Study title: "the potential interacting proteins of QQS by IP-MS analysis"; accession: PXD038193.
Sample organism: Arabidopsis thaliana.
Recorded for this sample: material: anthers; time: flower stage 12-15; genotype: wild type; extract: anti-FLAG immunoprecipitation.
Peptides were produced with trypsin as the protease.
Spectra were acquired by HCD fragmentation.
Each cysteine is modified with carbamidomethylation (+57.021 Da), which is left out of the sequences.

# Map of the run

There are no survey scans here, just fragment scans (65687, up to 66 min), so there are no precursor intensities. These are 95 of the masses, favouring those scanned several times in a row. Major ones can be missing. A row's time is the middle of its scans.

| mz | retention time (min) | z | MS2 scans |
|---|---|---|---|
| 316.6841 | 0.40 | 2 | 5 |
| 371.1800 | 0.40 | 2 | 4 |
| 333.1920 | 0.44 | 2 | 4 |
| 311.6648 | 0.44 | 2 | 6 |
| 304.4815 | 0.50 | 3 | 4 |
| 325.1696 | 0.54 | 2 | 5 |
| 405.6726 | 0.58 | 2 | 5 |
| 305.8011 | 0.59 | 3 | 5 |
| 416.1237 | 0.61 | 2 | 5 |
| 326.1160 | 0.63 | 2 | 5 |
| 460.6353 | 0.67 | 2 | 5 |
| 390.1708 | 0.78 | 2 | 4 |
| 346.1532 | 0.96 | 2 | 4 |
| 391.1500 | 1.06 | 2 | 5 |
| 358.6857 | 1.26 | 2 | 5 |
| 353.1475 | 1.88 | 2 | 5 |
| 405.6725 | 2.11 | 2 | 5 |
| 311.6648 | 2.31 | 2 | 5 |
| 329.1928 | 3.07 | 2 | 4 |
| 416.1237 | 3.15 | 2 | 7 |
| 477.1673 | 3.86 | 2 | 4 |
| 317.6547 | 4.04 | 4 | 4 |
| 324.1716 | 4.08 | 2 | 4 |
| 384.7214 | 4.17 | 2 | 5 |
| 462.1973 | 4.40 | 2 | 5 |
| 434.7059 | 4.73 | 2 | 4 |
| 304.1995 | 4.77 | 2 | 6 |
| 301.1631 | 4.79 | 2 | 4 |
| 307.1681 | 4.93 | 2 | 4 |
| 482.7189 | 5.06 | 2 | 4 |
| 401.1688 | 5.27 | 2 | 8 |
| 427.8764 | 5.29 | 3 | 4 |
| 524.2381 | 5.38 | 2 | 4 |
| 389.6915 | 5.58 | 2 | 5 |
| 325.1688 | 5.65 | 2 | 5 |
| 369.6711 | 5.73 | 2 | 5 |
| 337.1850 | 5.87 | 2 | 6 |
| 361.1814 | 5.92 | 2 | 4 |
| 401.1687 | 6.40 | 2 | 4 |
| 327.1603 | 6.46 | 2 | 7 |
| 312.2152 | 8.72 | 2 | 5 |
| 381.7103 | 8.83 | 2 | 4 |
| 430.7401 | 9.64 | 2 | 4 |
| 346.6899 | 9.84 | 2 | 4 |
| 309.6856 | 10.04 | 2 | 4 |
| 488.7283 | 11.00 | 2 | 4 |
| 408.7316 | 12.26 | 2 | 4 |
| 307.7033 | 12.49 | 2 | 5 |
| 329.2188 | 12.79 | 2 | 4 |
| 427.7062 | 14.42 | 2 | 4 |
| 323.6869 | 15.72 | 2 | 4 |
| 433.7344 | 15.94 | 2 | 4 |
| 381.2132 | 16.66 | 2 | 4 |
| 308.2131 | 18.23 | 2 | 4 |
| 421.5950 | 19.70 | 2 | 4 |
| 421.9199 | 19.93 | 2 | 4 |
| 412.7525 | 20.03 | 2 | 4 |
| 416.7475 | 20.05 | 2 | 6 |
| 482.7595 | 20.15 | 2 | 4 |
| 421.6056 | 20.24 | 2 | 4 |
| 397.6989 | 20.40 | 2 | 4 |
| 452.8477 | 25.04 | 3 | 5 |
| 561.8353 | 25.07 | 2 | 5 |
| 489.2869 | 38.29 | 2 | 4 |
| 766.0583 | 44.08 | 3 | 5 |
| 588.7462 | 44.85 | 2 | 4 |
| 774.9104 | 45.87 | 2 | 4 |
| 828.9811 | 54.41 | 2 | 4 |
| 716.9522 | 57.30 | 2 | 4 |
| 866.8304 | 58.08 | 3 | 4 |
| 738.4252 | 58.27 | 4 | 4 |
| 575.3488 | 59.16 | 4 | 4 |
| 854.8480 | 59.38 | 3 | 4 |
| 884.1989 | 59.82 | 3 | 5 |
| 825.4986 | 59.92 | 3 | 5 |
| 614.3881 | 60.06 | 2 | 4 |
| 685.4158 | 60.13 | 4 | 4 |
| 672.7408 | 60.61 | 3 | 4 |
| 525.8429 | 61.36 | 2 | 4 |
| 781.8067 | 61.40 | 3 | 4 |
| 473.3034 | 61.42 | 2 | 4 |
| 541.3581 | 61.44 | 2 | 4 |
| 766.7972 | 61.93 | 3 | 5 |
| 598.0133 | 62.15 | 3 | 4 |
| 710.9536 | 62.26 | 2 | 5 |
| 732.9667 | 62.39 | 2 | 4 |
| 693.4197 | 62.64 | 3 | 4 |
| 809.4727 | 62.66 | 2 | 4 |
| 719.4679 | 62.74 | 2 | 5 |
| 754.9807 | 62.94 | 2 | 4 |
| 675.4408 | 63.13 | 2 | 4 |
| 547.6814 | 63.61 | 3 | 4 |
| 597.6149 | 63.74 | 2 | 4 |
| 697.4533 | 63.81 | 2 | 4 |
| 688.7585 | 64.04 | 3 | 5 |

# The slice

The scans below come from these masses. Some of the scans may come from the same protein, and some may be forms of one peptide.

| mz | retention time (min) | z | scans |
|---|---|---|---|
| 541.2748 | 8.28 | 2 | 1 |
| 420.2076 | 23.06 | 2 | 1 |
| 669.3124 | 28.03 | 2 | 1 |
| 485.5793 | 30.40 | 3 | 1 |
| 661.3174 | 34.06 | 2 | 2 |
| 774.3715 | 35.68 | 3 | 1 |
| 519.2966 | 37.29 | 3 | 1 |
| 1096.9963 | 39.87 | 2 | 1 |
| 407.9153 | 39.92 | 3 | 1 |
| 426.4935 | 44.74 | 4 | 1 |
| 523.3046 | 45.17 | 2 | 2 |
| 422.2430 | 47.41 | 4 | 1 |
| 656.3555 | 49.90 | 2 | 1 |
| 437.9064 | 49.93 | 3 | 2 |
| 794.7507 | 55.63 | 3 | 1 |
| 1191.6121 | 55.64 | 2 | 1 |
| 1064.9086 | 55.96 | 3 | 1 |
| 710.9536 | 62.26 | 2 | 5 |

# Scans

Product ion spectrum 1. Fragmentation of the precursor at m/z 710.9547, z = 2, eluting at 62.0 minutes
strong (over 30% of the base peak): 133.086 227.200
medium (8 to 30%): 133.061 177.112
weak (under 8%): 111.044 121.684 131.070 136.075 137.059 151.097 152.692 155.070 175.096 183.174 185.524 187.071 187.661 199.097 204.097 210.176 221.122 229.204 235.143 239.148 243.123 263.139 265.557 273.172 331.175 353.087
Peptide candidates: unknown

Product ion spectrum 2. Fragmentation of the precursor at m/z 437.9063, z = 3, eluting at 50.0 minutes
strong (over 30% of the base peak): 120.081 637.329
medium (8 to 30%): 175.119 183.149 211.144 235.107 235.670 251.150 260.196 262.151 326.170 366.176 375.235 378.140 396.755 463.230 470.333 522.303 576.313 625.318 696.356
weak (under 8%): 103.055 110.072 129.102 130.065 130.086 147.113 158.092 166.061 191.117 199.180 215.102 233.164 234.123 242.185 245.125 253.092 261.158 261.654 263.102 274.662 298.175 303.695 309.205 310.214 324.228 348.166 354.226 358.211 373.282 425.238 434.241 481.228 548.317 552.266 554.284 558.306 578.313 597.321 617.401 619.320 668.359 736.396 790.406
Peptide candidates:
  LHDPLVDFLSR | almost certain
Interpreted peaks: 110.07 -> immonium H, 120.08 -> immonium F, 158.09 -> y1-NH3, 175.12 -> y1, 183.15 -> PL-CO internal, 211.14 -> PL internal, 215.10 -> VD internal, 233.16 -> FL-CO internal, 235.11 -> DF-CO internal, 245.13 -> y2-NH3, 251.15 -> b2, 253.09 -> HD internal, 261.16 -> FL internal, 261.65 -> y4++, 262.15 -> y2, 263.10 -> DF internal, 310.21 -> PLV internal, 326.17 -> DPL internal, 348.17 -> b3-H2O, 358.21 -> y3-NH3, 366.18 -> b3, 375.24 -> y3, 425.24 -> DPLV internal, 463.23 -> b4, 522.30 -> y4, 548.32 -> a5, 558.31 -> b5-H2O, 576.31 -> b5, 619.32 -> y5-H2O, 637.33 -> y5, 736.40 -> y6, 790.41 -> b7

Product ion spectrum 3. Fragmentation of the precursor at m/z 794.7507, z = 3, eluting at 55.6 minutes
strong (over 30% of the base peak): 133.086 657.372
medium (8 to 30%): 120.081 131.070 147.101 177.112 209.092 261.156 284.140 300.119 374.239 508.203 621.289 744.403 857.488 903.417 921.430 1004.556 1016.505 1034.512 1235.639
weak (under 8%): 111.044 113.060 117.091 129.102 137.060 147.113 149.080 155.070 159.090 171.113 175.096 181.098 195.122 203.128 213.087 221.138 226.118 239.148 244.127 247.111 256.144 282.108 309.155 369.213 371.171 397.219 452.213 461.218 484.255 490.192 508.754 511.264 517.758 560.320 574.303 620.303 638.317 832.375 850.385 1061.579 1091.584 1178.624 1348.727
Peptide candidates:
  QPPSDLPDAILGSSFLSPWINK | almost certain
Interpreted peaks: 120.08 -> immonium F, 129.10 -> y1-H2O, 147.11 -> y1, 159.09 -> immonium W, 171.11 -> LG internal, 209.09 -> b2-NH3, 213.09 -> PD internal, 226.12 -> b2, 244.13 -> y2-NH3, 256.14 -> PW-CO internal, 261.16 -> y2, 282.11 -> PSD-H2O internal, 284.14 -> PW internal, 300.12 -> PSD internal, 371.17 -> SPW internal, 374.24 -> y3, 484.26 -> LSPW internal, 508.20 -> b5-NH3, 511.26 -> PWIN internal, 560.32 -> y4, 620.30 -> b6-H2O, 621.29 -> b6-NH3, 638.32 -> b6, 657.37 -> y5, 744.40 -> y6, 832.38 -> b8-H2O, 850.39 -> b8, 857.49 -> y7, 903.42 -> b9-H2O, 921.43 -> b9, 1004.56 -> y8, 1016.51 -> b10-H2O, 1034.51 -> b10, 1091.58 -> y9, 1178.62 -> y10, 1235.64 -> y11, 1348.73 -> y12

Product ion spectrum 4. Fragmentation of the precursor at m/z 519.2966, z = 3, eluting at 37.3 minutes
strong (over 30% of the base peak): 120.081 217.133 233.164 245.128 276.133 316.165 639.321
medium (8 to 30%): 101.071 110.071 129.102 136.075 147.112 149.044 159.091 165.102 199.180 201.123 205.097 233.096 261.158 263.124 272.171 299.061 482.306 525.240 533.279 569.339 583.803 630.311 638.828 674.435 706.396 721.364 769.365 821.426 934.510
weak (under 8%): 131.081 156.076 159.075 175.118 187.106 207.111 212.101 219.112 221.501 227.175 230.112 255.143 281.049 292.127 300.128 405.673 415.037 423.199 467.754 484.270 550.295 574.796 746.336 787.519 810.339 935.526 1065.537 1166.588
Peptide candidates:
  KPHVLVIPFPQSGH | about even
Interpreted peaks: 101.07 -> immonium Q, 110.07 -> immonium H, 120.08 -> immonium F, 156.08 -> y1, 263.12 -> y5++, 300.13 -> y3, 525.24 -> y5, 674.44 -> b6, 769.37 -> y7, 787.52 -> b7

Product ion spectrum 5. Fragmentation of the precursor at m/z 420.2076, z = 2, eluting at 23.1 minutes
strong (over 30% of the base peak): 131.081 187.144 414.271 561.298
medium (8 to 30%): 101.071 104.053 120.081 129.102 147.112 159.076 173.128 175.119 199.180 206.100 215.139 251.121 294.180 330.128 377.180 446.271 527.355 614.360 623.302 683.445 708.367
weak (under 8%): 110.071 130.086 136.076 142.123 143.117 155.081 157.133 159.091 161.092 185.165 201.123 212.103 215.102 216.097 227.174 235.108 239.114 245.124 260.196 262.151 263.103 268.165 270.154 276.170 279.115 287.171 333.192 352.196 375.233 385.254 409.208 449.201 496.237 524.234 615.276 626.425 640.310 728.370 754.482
Peptide candidates:
  MFDALSR | highly likely
Interpreted peaks: 104.05 -> immonium M, 120.08 -> immonium F, 175.12 -> y1, 245.12 -> y2-NH3, 251.12 -> a2, 262.15 -> y2, 279.12 -> b2, 375.23 -> y3, 446.27 -> y4, 561.30 -> y5, 708.37 -> y6

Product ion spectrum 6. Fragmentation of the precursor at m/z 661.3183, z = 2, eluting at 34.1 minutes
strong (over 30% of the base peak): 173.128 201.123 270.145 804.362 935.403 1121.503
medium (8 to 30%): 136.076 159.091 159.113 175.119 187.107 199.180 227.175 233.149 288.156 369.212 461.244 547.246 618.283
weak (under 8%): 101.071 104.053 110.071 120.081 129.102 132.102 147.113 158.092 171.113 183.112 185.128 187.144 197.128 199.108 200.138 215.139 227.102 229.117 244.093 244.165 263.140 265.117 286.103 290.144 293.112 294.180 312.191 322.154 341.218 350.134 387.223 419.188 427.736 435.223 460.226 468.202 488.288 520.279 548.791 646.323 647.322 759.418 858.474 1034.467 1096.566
Peptide candidates:
  SISVMWAQEDR | highly likely
Interpreted peaks: 101.07 -> immonium Q, 104.05 -> immonium M, 158.09 -> y1-NH3, 159.09 -> immonium W, 159.11 -> SV-CO internal, 173.13 -> a2, 175.12 -> y1, 183.11 -> b2-H2O, 187.11 -> SV internal, 201.12 -> b2, 270.15 -> b3-H2O, 288.16 -> b3, 290.14 -> y2, 369.21 -> b4-H2O, 387.22 -> b4, 419.19 -> y3, 468.20 -> y7++, 547.25 -> y4, 618.28 -> y5, 804.36 -> y6, 935.40 -> y7, 1034.47 -> y8, 1121.50 -> y9

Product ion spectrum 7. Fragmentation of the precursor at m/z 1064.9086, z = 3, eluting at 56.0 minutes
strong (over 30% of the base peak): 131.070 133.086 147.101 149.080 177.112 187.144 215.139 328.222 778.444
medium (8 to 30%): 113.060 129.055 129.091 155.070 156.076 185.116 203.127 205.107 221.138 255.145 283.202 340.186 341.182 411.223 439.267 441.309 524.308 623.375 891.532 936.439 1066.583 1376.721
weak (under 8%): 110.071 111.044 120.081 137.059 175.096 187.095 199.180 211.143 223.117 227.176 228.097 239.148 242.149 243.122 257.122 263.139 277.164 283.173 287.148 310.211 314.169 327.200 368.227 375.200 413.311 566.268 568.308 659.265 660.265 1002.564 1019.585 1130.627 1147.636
Peptide candidates:
  TLILPFPSHPCIPSGVESLQQLPLEAIVH | highly likely
Interpreted peaks: 110.07 -> immonium H, 120.08 -> immonium F, 156.08 -> y1, 187.14 -> a2, 215.14 -> b2, 255.15 -> y2, 310.21 -> b3-H2O, 314.17 -> LEA internal, 328.22 -> b3, 340.19 -> PLE internal, 341.18 -> PSGV internal, 368.23 -> y3, 411.22 -> PLEA internal, 413.31 -> a4, 439.27 -> y4, 441.31 -> b4, 524.31 -> PLEAI internal, 566.27 -> PFPSH internal, 568.31 -> y5, 623.38 -> PLEAIV internal, 778.44 -> y7, 891.53 -> y8, 1002.56 -> y9-NH3, 1019.59 -> y9, 1130.63 -> y10-NH3, 1147.64 -> y10

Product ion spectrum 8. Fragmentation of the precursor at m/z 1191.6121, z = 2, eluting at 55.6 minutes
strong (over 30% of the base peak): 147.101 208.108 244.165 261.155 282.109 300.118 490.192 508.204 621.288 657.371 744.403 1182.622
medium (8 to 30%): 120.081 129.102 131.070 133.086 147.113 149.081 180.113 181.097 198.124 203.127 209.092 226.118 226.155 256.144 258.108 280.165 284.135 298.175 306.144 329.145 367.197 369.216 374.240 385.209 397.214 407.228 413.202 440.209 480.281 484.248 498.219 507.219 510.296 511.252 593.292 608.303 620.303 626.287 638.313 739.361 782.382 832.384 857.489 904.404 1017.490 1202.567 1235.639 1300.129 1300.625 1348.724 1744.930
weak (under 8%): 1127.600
Same neutral mass as scan 3, in a different charge state and at about the same time. Shared peaks include that scan's y1, y2, y3, y5, y6, y7, y11 and y12.
Peptide candidates:
  QPPSDLPDAILGSSFLSPWINK | highly likely
Interpreted peaks: 120.08 -> immonium F, 129.10 -> y1-H2O, 147.11 -> y1, 198.12 -> a2, 208.11 -> b2-H2O, 209.09 -> b2-NH3, 226.12 -> b2, 261.16 -> y2, 280.17 -> LSP-H2O internal, 282.11 -> PSD-H2O internal, 298.18 -> LSP internal, 300.12 -> PSD internal, 306.14 -> b3-NH3, 374.24 -> y3, 413.20 -> PSDL internal, 507.22 -> b5-H2O, 508.20 -> b5-NH3, 620.30 -> b6-H2O, 621.29 -> b6-NH3, 638.31 -> b6, 657.37 -> y5, 744.40 -> y6, 832.38 -> b8-H2O, 857.49 -> y7, 904.40 -> b9-NH3, 1017.49 -> b10-NH3, 1127.60 -> y21++, 1182.62 -> prec-H2O++, 1235.64 -> y11, 1348.72 -> y12, 1744.93 -> y16

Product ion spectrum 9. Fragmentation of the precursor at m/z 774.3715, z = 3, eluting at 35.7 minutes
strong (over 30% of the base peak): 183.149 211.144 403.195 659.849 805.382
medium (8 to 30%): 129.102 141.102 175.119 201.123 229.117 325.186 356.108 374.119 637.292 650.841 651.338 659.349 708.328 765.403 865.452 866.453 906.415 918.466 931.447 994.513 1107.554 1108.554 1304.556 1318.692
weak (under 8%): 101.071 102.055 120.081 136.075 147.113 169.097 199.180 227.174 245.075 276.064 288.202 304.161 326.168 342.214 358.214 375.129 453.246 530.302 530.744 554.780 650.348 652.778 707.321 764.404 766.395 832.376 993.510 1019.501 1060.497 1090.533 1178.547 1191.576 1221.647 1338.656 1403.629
Peptide candidates:
  KVNSSDNSVEEDVIPAGFEER | almost certain
Interpreted peaks: 102.06 -> immonium E, 120.08 -> immonium F, 175.12 -> y1, 211.14 -> b2-NH3, 304.16 -> y2, 325.19 -> b3-NH3, 342.21 -> b3, 356.11 -> EED-H2O internal, 374.12 -> EED internal, 403.20 -> y7++, 530.74 -> b10++, 637.29 -> y5, 652.78 -> b12++, 708.33 -> y6, 805.38 -> y7, 832.38 -> b8, 918.47 -> y8, 931.45 -> b9, 1060.50 -> b10, 1304.56 -> b12, 1403.63 -> b13

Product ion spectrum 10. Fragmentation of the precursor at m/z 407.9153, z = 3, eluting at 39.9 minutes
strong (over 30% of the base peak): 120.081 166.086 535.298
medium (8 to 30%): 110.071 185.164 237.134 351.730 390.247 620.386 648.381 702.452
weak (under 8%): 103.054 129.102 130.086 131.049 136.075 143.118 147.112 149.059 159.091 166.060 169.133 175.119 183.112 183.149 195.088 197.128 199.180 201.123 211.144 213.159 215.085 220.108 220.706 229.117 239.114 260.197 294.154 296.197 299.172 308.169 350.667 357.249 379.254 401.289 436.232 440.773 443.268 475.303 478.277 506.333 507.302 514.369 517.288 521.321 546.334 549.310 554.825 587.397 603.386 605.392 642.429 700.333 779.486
Peptide candidates:
  LDLTHQILLR | highly likely
Interpreted peaks: 110.07 -> immonium H, 175.12 -> y1, 201.12 -> a2, 229.12 -> b2, 390.25 -> y6++, 401.29 -> y3, 440.77 -> y7++, 514.37 -> y4, 554.83 -> y9++, 642.43 -> y5, 779.49 -> y6

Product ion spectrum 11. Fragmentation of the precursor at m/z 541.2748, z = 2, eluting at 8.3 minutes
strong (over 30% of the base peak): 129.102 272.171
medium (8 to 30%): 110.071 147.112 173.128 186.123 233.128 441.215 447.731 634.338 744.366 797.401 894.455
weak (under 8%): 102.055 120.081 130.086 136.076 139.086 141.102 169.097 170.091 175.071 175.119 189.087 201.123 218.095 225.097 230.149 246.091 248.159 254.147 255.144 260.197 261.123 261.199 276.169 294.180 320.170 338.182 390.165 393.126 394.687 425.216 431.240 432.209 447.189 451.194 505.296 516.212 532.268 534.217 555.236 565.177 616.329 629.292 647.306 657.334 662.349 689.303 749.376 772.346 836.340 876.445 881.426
Peptide candidates:
  SLHSPEHFK | almost certain
Interpreted peaks: 102.06 -> immonium E, 110.07 -> immonium H, 120.08 -> immonium F, 129.10 -> y1-H2O, 130.09 -> y1-NH3, 147.11 -> y1, 173.13 -> a2, 201.12 -> b2, 276.17 -> y2-H2O, 294.18 -> y2, 320.17 -> b3-H2O, 338.18 -> b3, 394.69 -> b7++, 425.22 -> b4, 431.24 -> y3, 432.21 -> y7-H2O++, 441.22 -> y7++, 451.19 -> HSPE internal, 532.27 -> prec-H2O++, 657.33 -> y5, 744.37 -> y6, 881.43 -> y7

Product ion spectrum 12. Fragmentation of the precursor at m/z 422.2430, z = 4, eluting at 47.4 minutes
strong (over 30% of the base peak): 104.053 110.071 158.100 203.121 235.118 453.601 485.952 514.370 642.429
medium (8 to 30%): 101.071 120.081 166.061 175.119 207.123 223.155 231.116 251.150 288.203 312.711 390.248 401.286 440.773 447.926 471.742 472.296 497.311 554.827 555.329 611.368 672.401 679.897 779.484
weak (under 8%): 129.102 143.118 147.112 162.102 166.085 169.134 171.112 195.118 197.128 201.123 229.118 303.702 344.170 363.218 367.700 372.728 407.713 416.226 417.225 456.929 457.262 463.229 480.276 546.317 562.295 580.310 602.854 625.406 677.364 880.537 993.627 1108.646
Against scan 10, this peptide measures about 464.22 Da heavier. The peaks in common include scan 10's y1, y3, y4, y5, y6, y6++, y7++ and y9++.
Peptide candidates:
  MVPHLDLTHQILLR | almost certain
Interpreted peaks: 101.07 -> immonium Q, 104.05 -> immonium M, 110.07 -> immonium H, 169.13 -> VP-CO internal, 175.12 -> y1, 197.13 -> VP internal, 201.12 -> LD-CO internal, 203.12 -> a2, 207.12 -> PH-CO internal, 223.16 -> HL-CO internal, 229.12 -> LD internal, 231.12 -> b2, 235.12 -> PH internal, 251.15 -> HL internal, 288.20 -> y2, 390.25 -> y6++, 401.29 -> y3, 440.77 -> y7++, 453.60 -> y11+++, 463.23 -> PHLD internal, 485.95 -> y12+++, 497.31 -> y8++, 514.37 -> y4, 546.32 -> y9-NH3++, 554.83 -> y9++, 555.33 -> y9++ iso1, 602.85 -> y10-NH3++, 611.37 -> y10++, 625.41 -> y5-NH3, 642.43 -> y5, 677.36 -> PHLDLT internal, 679.90 -> y11++, 779.48 -> y6, 880.54 -> y7, 993.63 -> y8, 1108.65 -> y9

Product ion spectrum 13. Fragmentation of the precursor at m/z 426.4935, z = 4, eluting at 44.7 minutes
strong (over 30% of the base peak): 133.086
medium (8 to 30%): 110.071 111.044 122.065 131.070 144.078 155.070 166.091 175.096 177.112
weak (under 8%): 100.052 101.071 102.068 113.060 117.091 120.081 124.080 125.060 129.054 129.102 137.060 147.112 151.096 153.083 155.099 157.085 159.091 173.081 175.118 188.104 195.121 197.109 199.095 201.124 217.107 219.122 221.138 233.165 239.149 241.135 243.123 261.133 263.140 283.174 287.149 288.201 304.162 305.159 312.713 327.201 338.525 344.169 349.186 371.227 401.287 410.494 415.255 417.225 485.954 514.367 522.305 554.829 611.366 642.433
Peptide candidates:
  M[Oxidation]VPHLDLTHQILLR via the M+1 peak | highly likely
Interpreted peaks: 101.07 -> immonium Q, 110.07 -> immonium H, 175.12 -> y1, 288.20 -> y2, 344.17 -> b3, 401.29 -> y3, 417.23 -> b4-CH4SO, 485.95 -> y12+++, 514.37 -> y4, 554.83 -> y9++, 611.37 -> y10++, 642.43 -> y5

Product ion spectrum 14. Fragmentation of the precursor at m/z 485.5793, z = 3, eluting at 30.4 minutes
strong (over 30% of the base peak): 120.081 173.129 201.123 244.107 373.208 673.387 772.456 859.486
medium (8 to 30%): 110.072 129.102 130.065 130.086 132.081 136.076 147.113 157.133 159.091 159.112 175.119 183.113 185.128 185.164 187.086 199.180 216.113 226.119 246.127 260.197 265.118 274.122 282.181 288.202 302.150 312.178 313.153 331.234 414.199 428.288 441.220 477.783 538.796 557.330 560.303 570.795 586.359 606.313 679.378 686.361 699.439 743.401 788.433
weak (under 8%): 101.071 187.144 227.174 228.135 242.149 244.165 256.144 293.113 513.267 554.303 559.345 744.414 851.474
Peptide candidates:
  GWAPQTM[Oxidation]ILEHR | highly likely
Interpreted peaks: 101.07 -> immonium Q, 110.07 -> immonium H, 159.09 -> immonium W, 175.12 -> y1, 216.11 -> a2, 244.11 -> b2, 312.18 -> y2, 441.22 -> y3, 513.27 -> y8-H2O++, 538.80 -> y9-CH4SO++, 554.30 -> y4, 570.80 -> y9++, 606.31 -> y10++, 851.47 -> y7-CH4SO

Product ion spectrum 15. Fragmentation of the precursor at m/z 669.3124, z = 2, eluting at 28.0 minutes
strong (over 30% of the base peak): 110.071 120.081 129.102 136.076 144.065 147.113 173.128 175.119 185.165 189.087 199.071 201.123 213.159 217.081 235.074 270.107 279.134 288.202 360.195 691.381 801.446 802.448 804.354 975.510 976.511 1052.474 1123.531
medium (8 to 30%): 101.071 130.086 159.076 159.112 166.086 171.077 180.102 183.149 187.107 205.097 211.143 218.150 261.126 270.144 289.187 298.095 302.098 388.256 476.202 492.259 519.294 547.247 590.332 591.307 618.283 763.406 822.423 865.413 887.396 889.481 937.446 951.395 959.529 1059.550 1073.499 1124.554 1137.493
Compared with scan 6, the neutral mass is about 15.99 Da heavier. The peaks in common include that scan's b2, y1, y4 and y5. Moved by the same mass, divided by the ion's charge: scan 6's y7 to 951.40, y7++ to 476.20, y9 to 1137.49.
Peptide candidates:
  SISVM[Oxidation]WAQEDR | highly likely
Interpreted peaks: 101.07 -> immonium Q, 173.13 -> a2, 175.12 -> y1, 201.12 -> b2, 270.14 -> b3-H2O, 476.20 -> y7++, 547.25 -> y4, 618.28 -> y5, 887.40 -> y7-CH4SO, 951.40 -> y7, 1073.50 -> y9-CH4SO, 1137.49 -> y9

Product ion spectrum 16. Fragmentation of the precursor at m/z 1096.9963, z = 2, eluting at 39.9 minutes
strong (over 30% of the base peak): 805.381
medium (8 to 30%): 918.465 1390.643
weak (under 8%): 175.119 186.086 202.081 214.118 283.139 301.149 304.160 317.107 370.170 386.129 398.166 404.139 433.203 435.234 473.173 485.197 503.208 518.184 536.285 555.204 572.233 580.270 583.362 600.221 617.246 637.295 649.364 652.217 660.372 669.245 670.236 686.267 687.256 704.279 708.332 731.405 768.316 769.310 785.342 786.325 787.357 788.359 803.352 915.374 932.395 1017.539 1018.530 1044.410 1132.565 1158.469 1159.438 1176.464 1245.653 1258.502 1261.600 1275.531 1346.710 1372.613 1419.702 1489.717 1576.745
Against scan 9, the neutral mass is about 128.11 Da lighter. Recurring here: scan 9's y1, y2, y5, y6, y7 and y8. Moved by the same mass: scan 9's b8 to 704.28 (b7 here), b9 to 803.35 (b8 here), b10 to 932.40 (b9 here), b12 to 1176.46 (b11 here), b13 to 1275.53 (b12 here).
Peptide candidates:
  VNSSDNSVEEDVIPAGFEER | almost certain
Interpreted peaks: 175.12 -> y1, 202.08 -> NS internal, 214.12 -> b2, 283.14 -> b3-H2O, 301.15 -> b3, 304.16 -> y2, 317.11 -> SDN internal, 370.17 -> b4-H2O, 404.14 -> NSSD internal, 433.20 -> y3, 485.20 -> b5-H2O, 503.21 -> b5, 580.27 -> y4, 600.22 -> b6-NH3, 617.25 -> b6, 637.30 -> y5, 686.27 -> b7-H2O, 687.26 -> b7-NH3, 704.28 -> b7, 708.33 -> y6, 785.34 -> b8-H2O, 786.33 -> b8-NH3, 788.36 -> y7-NH3, 803.35 -> b8, 805.38 -> y7, 915.37 -> b9-NH3, 918.47 -> y8, 932.40 -> b9, 1017.54 -> y9, 1044.41 -> b10-NH3, 1132.57 -> y10, 1159.44 -> b11-NH3, 1176.46 -> b11, 1258.50 -> b12-NH3, 1261.60 -> y11, 1275.53 -> b12, 1390.64 -> y12, 1489.72 -> y13, 1576.75 -> y14

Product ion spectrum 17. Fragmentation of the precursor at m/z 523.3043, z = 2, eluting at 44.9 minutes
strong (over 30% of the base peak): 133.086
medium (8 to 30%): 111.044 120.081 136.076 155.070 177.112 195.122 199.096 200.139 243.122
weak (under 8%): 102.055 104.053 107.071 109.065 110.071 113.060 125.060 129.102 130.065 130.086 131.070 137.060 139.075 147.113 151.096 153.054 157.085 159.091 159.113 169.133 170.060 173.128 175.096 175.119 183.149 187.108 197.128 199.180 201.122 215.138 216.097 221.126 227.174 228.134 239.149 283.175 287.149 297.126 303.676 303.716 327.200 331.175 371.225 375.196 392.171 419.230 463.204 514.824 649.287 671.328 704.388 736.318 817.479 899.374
Peptide candidates: none found

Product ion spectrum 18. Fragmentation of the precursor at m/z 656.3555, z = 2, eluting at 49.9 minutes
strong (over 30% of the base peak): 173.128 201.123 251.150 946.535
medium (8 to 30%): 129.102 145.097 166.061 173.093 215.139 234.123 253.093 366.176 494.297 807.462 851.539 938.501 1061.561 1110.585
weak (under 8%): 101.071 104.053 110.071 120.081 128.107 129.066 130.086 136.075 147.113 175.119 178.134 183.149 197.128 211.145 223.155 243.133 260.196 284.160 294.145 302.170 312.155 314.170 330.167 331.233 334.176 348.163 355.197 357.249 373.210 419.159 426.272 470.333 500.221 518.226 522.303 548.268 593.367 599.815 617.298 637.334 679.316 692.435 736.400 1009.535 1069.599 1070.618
Same neutral mass as scan 2, at another charge and at about the same time. The peaks in common include that scan's b2, b3, y1, y4, y5 and y6.
Peptide candidates:
  LHDPLVDFLSR | almost certain
Interpreted peaks: 110.07 -> immonium H, 120.08 -> immonium F, 175.12 -> y1, 223.16 -> a2, 251.15 -> b2, 348.16 -> b3-H2O, 366.18 -> b3, 522.30 -> y4, 599.82 -> y10++, 637.33 -> y5, 736.40 -> y6, 946.54 -> y8, 1061.56 -> y9
Apparently also in the isolation window: TVTAMDVVYALK, charge 2, m/z 655.85; its peaks: 147.11 -> y1, 201.12 -> b2, 260.20 -> y2, 302.17 -> b3, 331.23 -> y3, 373.21 -> b4, 494.30 -> y4, 593.37 -> y5, 692.44 -> y6, 807.46 -> y7, 938.50 -> y8, 1009.54 -> y9, 1110.59 -> y10

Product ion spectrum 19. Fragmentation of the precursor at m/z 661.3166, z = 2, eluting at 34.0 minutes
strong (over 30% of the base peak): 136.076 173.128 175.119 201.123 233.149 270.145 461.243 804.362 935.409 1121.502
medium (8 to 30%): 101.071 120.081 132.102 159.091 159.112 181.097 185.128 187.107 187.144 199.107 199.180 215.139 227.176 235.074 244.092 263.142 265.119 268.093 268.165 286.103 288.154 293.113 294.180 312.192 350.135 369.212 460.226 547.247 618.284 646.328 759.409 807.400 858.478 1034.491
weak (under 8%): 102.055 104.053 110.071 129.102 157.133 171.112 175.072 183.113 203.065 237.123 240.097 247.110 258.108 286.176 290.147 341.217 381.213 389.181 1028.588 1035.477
Same precursor as scan 6 and at about the same time. Shared peaks include that scan's b3, y1, y2, y4, y5, y6, y7 and y9.
Peptide candidates:
  SISVMWAQEDR | almost certain
Interpreted peaks: 101.07 -> immonium Q, 102.06 -> immonium E, 104.05 -> immonium M, 159.09 -> immonium W, 159.11 -> SV-CO internal, 173.13 -> a2, 175.12 -> y1, 183.11 -> b2-H2O, 187.11 -> SV internal, 201.12 -> b2, 240.10 -> QE-H2O internal, 258.11 -> QE internal, 270.15 -> b3-H2O, 288.15 -> b3, 290.15 -> y2, 369.21 -> b4-H2O, 547.25 -> y4, 618.28 -> y5, 804.36 -> y6, 935.41 -> y7, 1121.50 -> y9

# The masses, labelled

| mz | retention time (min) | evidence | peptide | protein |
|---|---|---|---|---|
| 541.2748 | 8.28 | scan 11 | SLHSPEHFK | UGT89C1 |
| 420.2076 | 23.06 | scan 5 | MFDALSR | UGT89C1 |
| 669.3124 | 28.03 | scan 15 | SISVM[Oxidation]WAQEDR | UGT89C1 |
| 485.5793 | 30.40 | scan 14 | GWAPQTM[Oxidation]ILEHR | UGT89C1 |
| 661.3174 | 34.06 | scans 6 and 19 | SISVMWAQEDR | UGT89C1 |
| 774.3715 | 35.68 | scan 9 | KVNSSDNSVEEDVIPAGFEER | UGT89C1 |
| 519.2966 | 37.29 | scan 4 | KPHVLVIPFPQSGH (only a guess) | UGT89C1, if the peptide is right |
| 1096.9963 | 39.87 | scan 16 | VNSSDNSVEEDVIPAGFEER | UGT89C1 |
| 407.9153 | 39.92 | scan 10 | LDLTHQILLR | UGT89C1 |
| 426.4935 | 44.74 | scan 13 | M[Oxidation]VPHLDLTHQILLR via the M+1 peak | UGT89C1 |
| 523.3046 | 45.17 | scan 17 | unassigned | - |
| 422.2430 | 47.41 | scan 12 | MVPHLDLTHQILLR | UGT89C1 |
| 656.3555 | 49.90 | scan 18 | LHDPLVDFLSR | UGT89C1 |
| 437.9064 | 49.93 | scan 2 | LHDPLVDFLSR | UGT89C1 |
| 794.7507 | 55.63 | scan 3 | QPPSDLPDAILGSSFLSPWINK | UGT89C1 |
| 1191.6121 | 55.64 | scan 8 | QPPSDLPDAILGSSFLSPWINK | UGT89C1 |
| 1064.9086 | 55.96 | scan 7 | TLILPFPSHPCIPSGVESLQQLPLEAIVH | UGT89C1 |
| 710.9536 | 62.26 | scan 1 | likely a PEG-type polymer or detergent, in a series with steps of C2H4O | - |

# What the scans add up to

- Scans 2, 3, 5, 6, 7, 8, 9, 10, 11, 12, 13, 14, 15, 16, 18 and 19: 11 peptides of Flavonol 7-O-rhamnosyltransferase (UGT89C1, Q9LNE6). These scans cover residues 22-35, 56-133, 152-162, 283-303 and 313-324 of its 435 residues. Scan 4 may belong here too.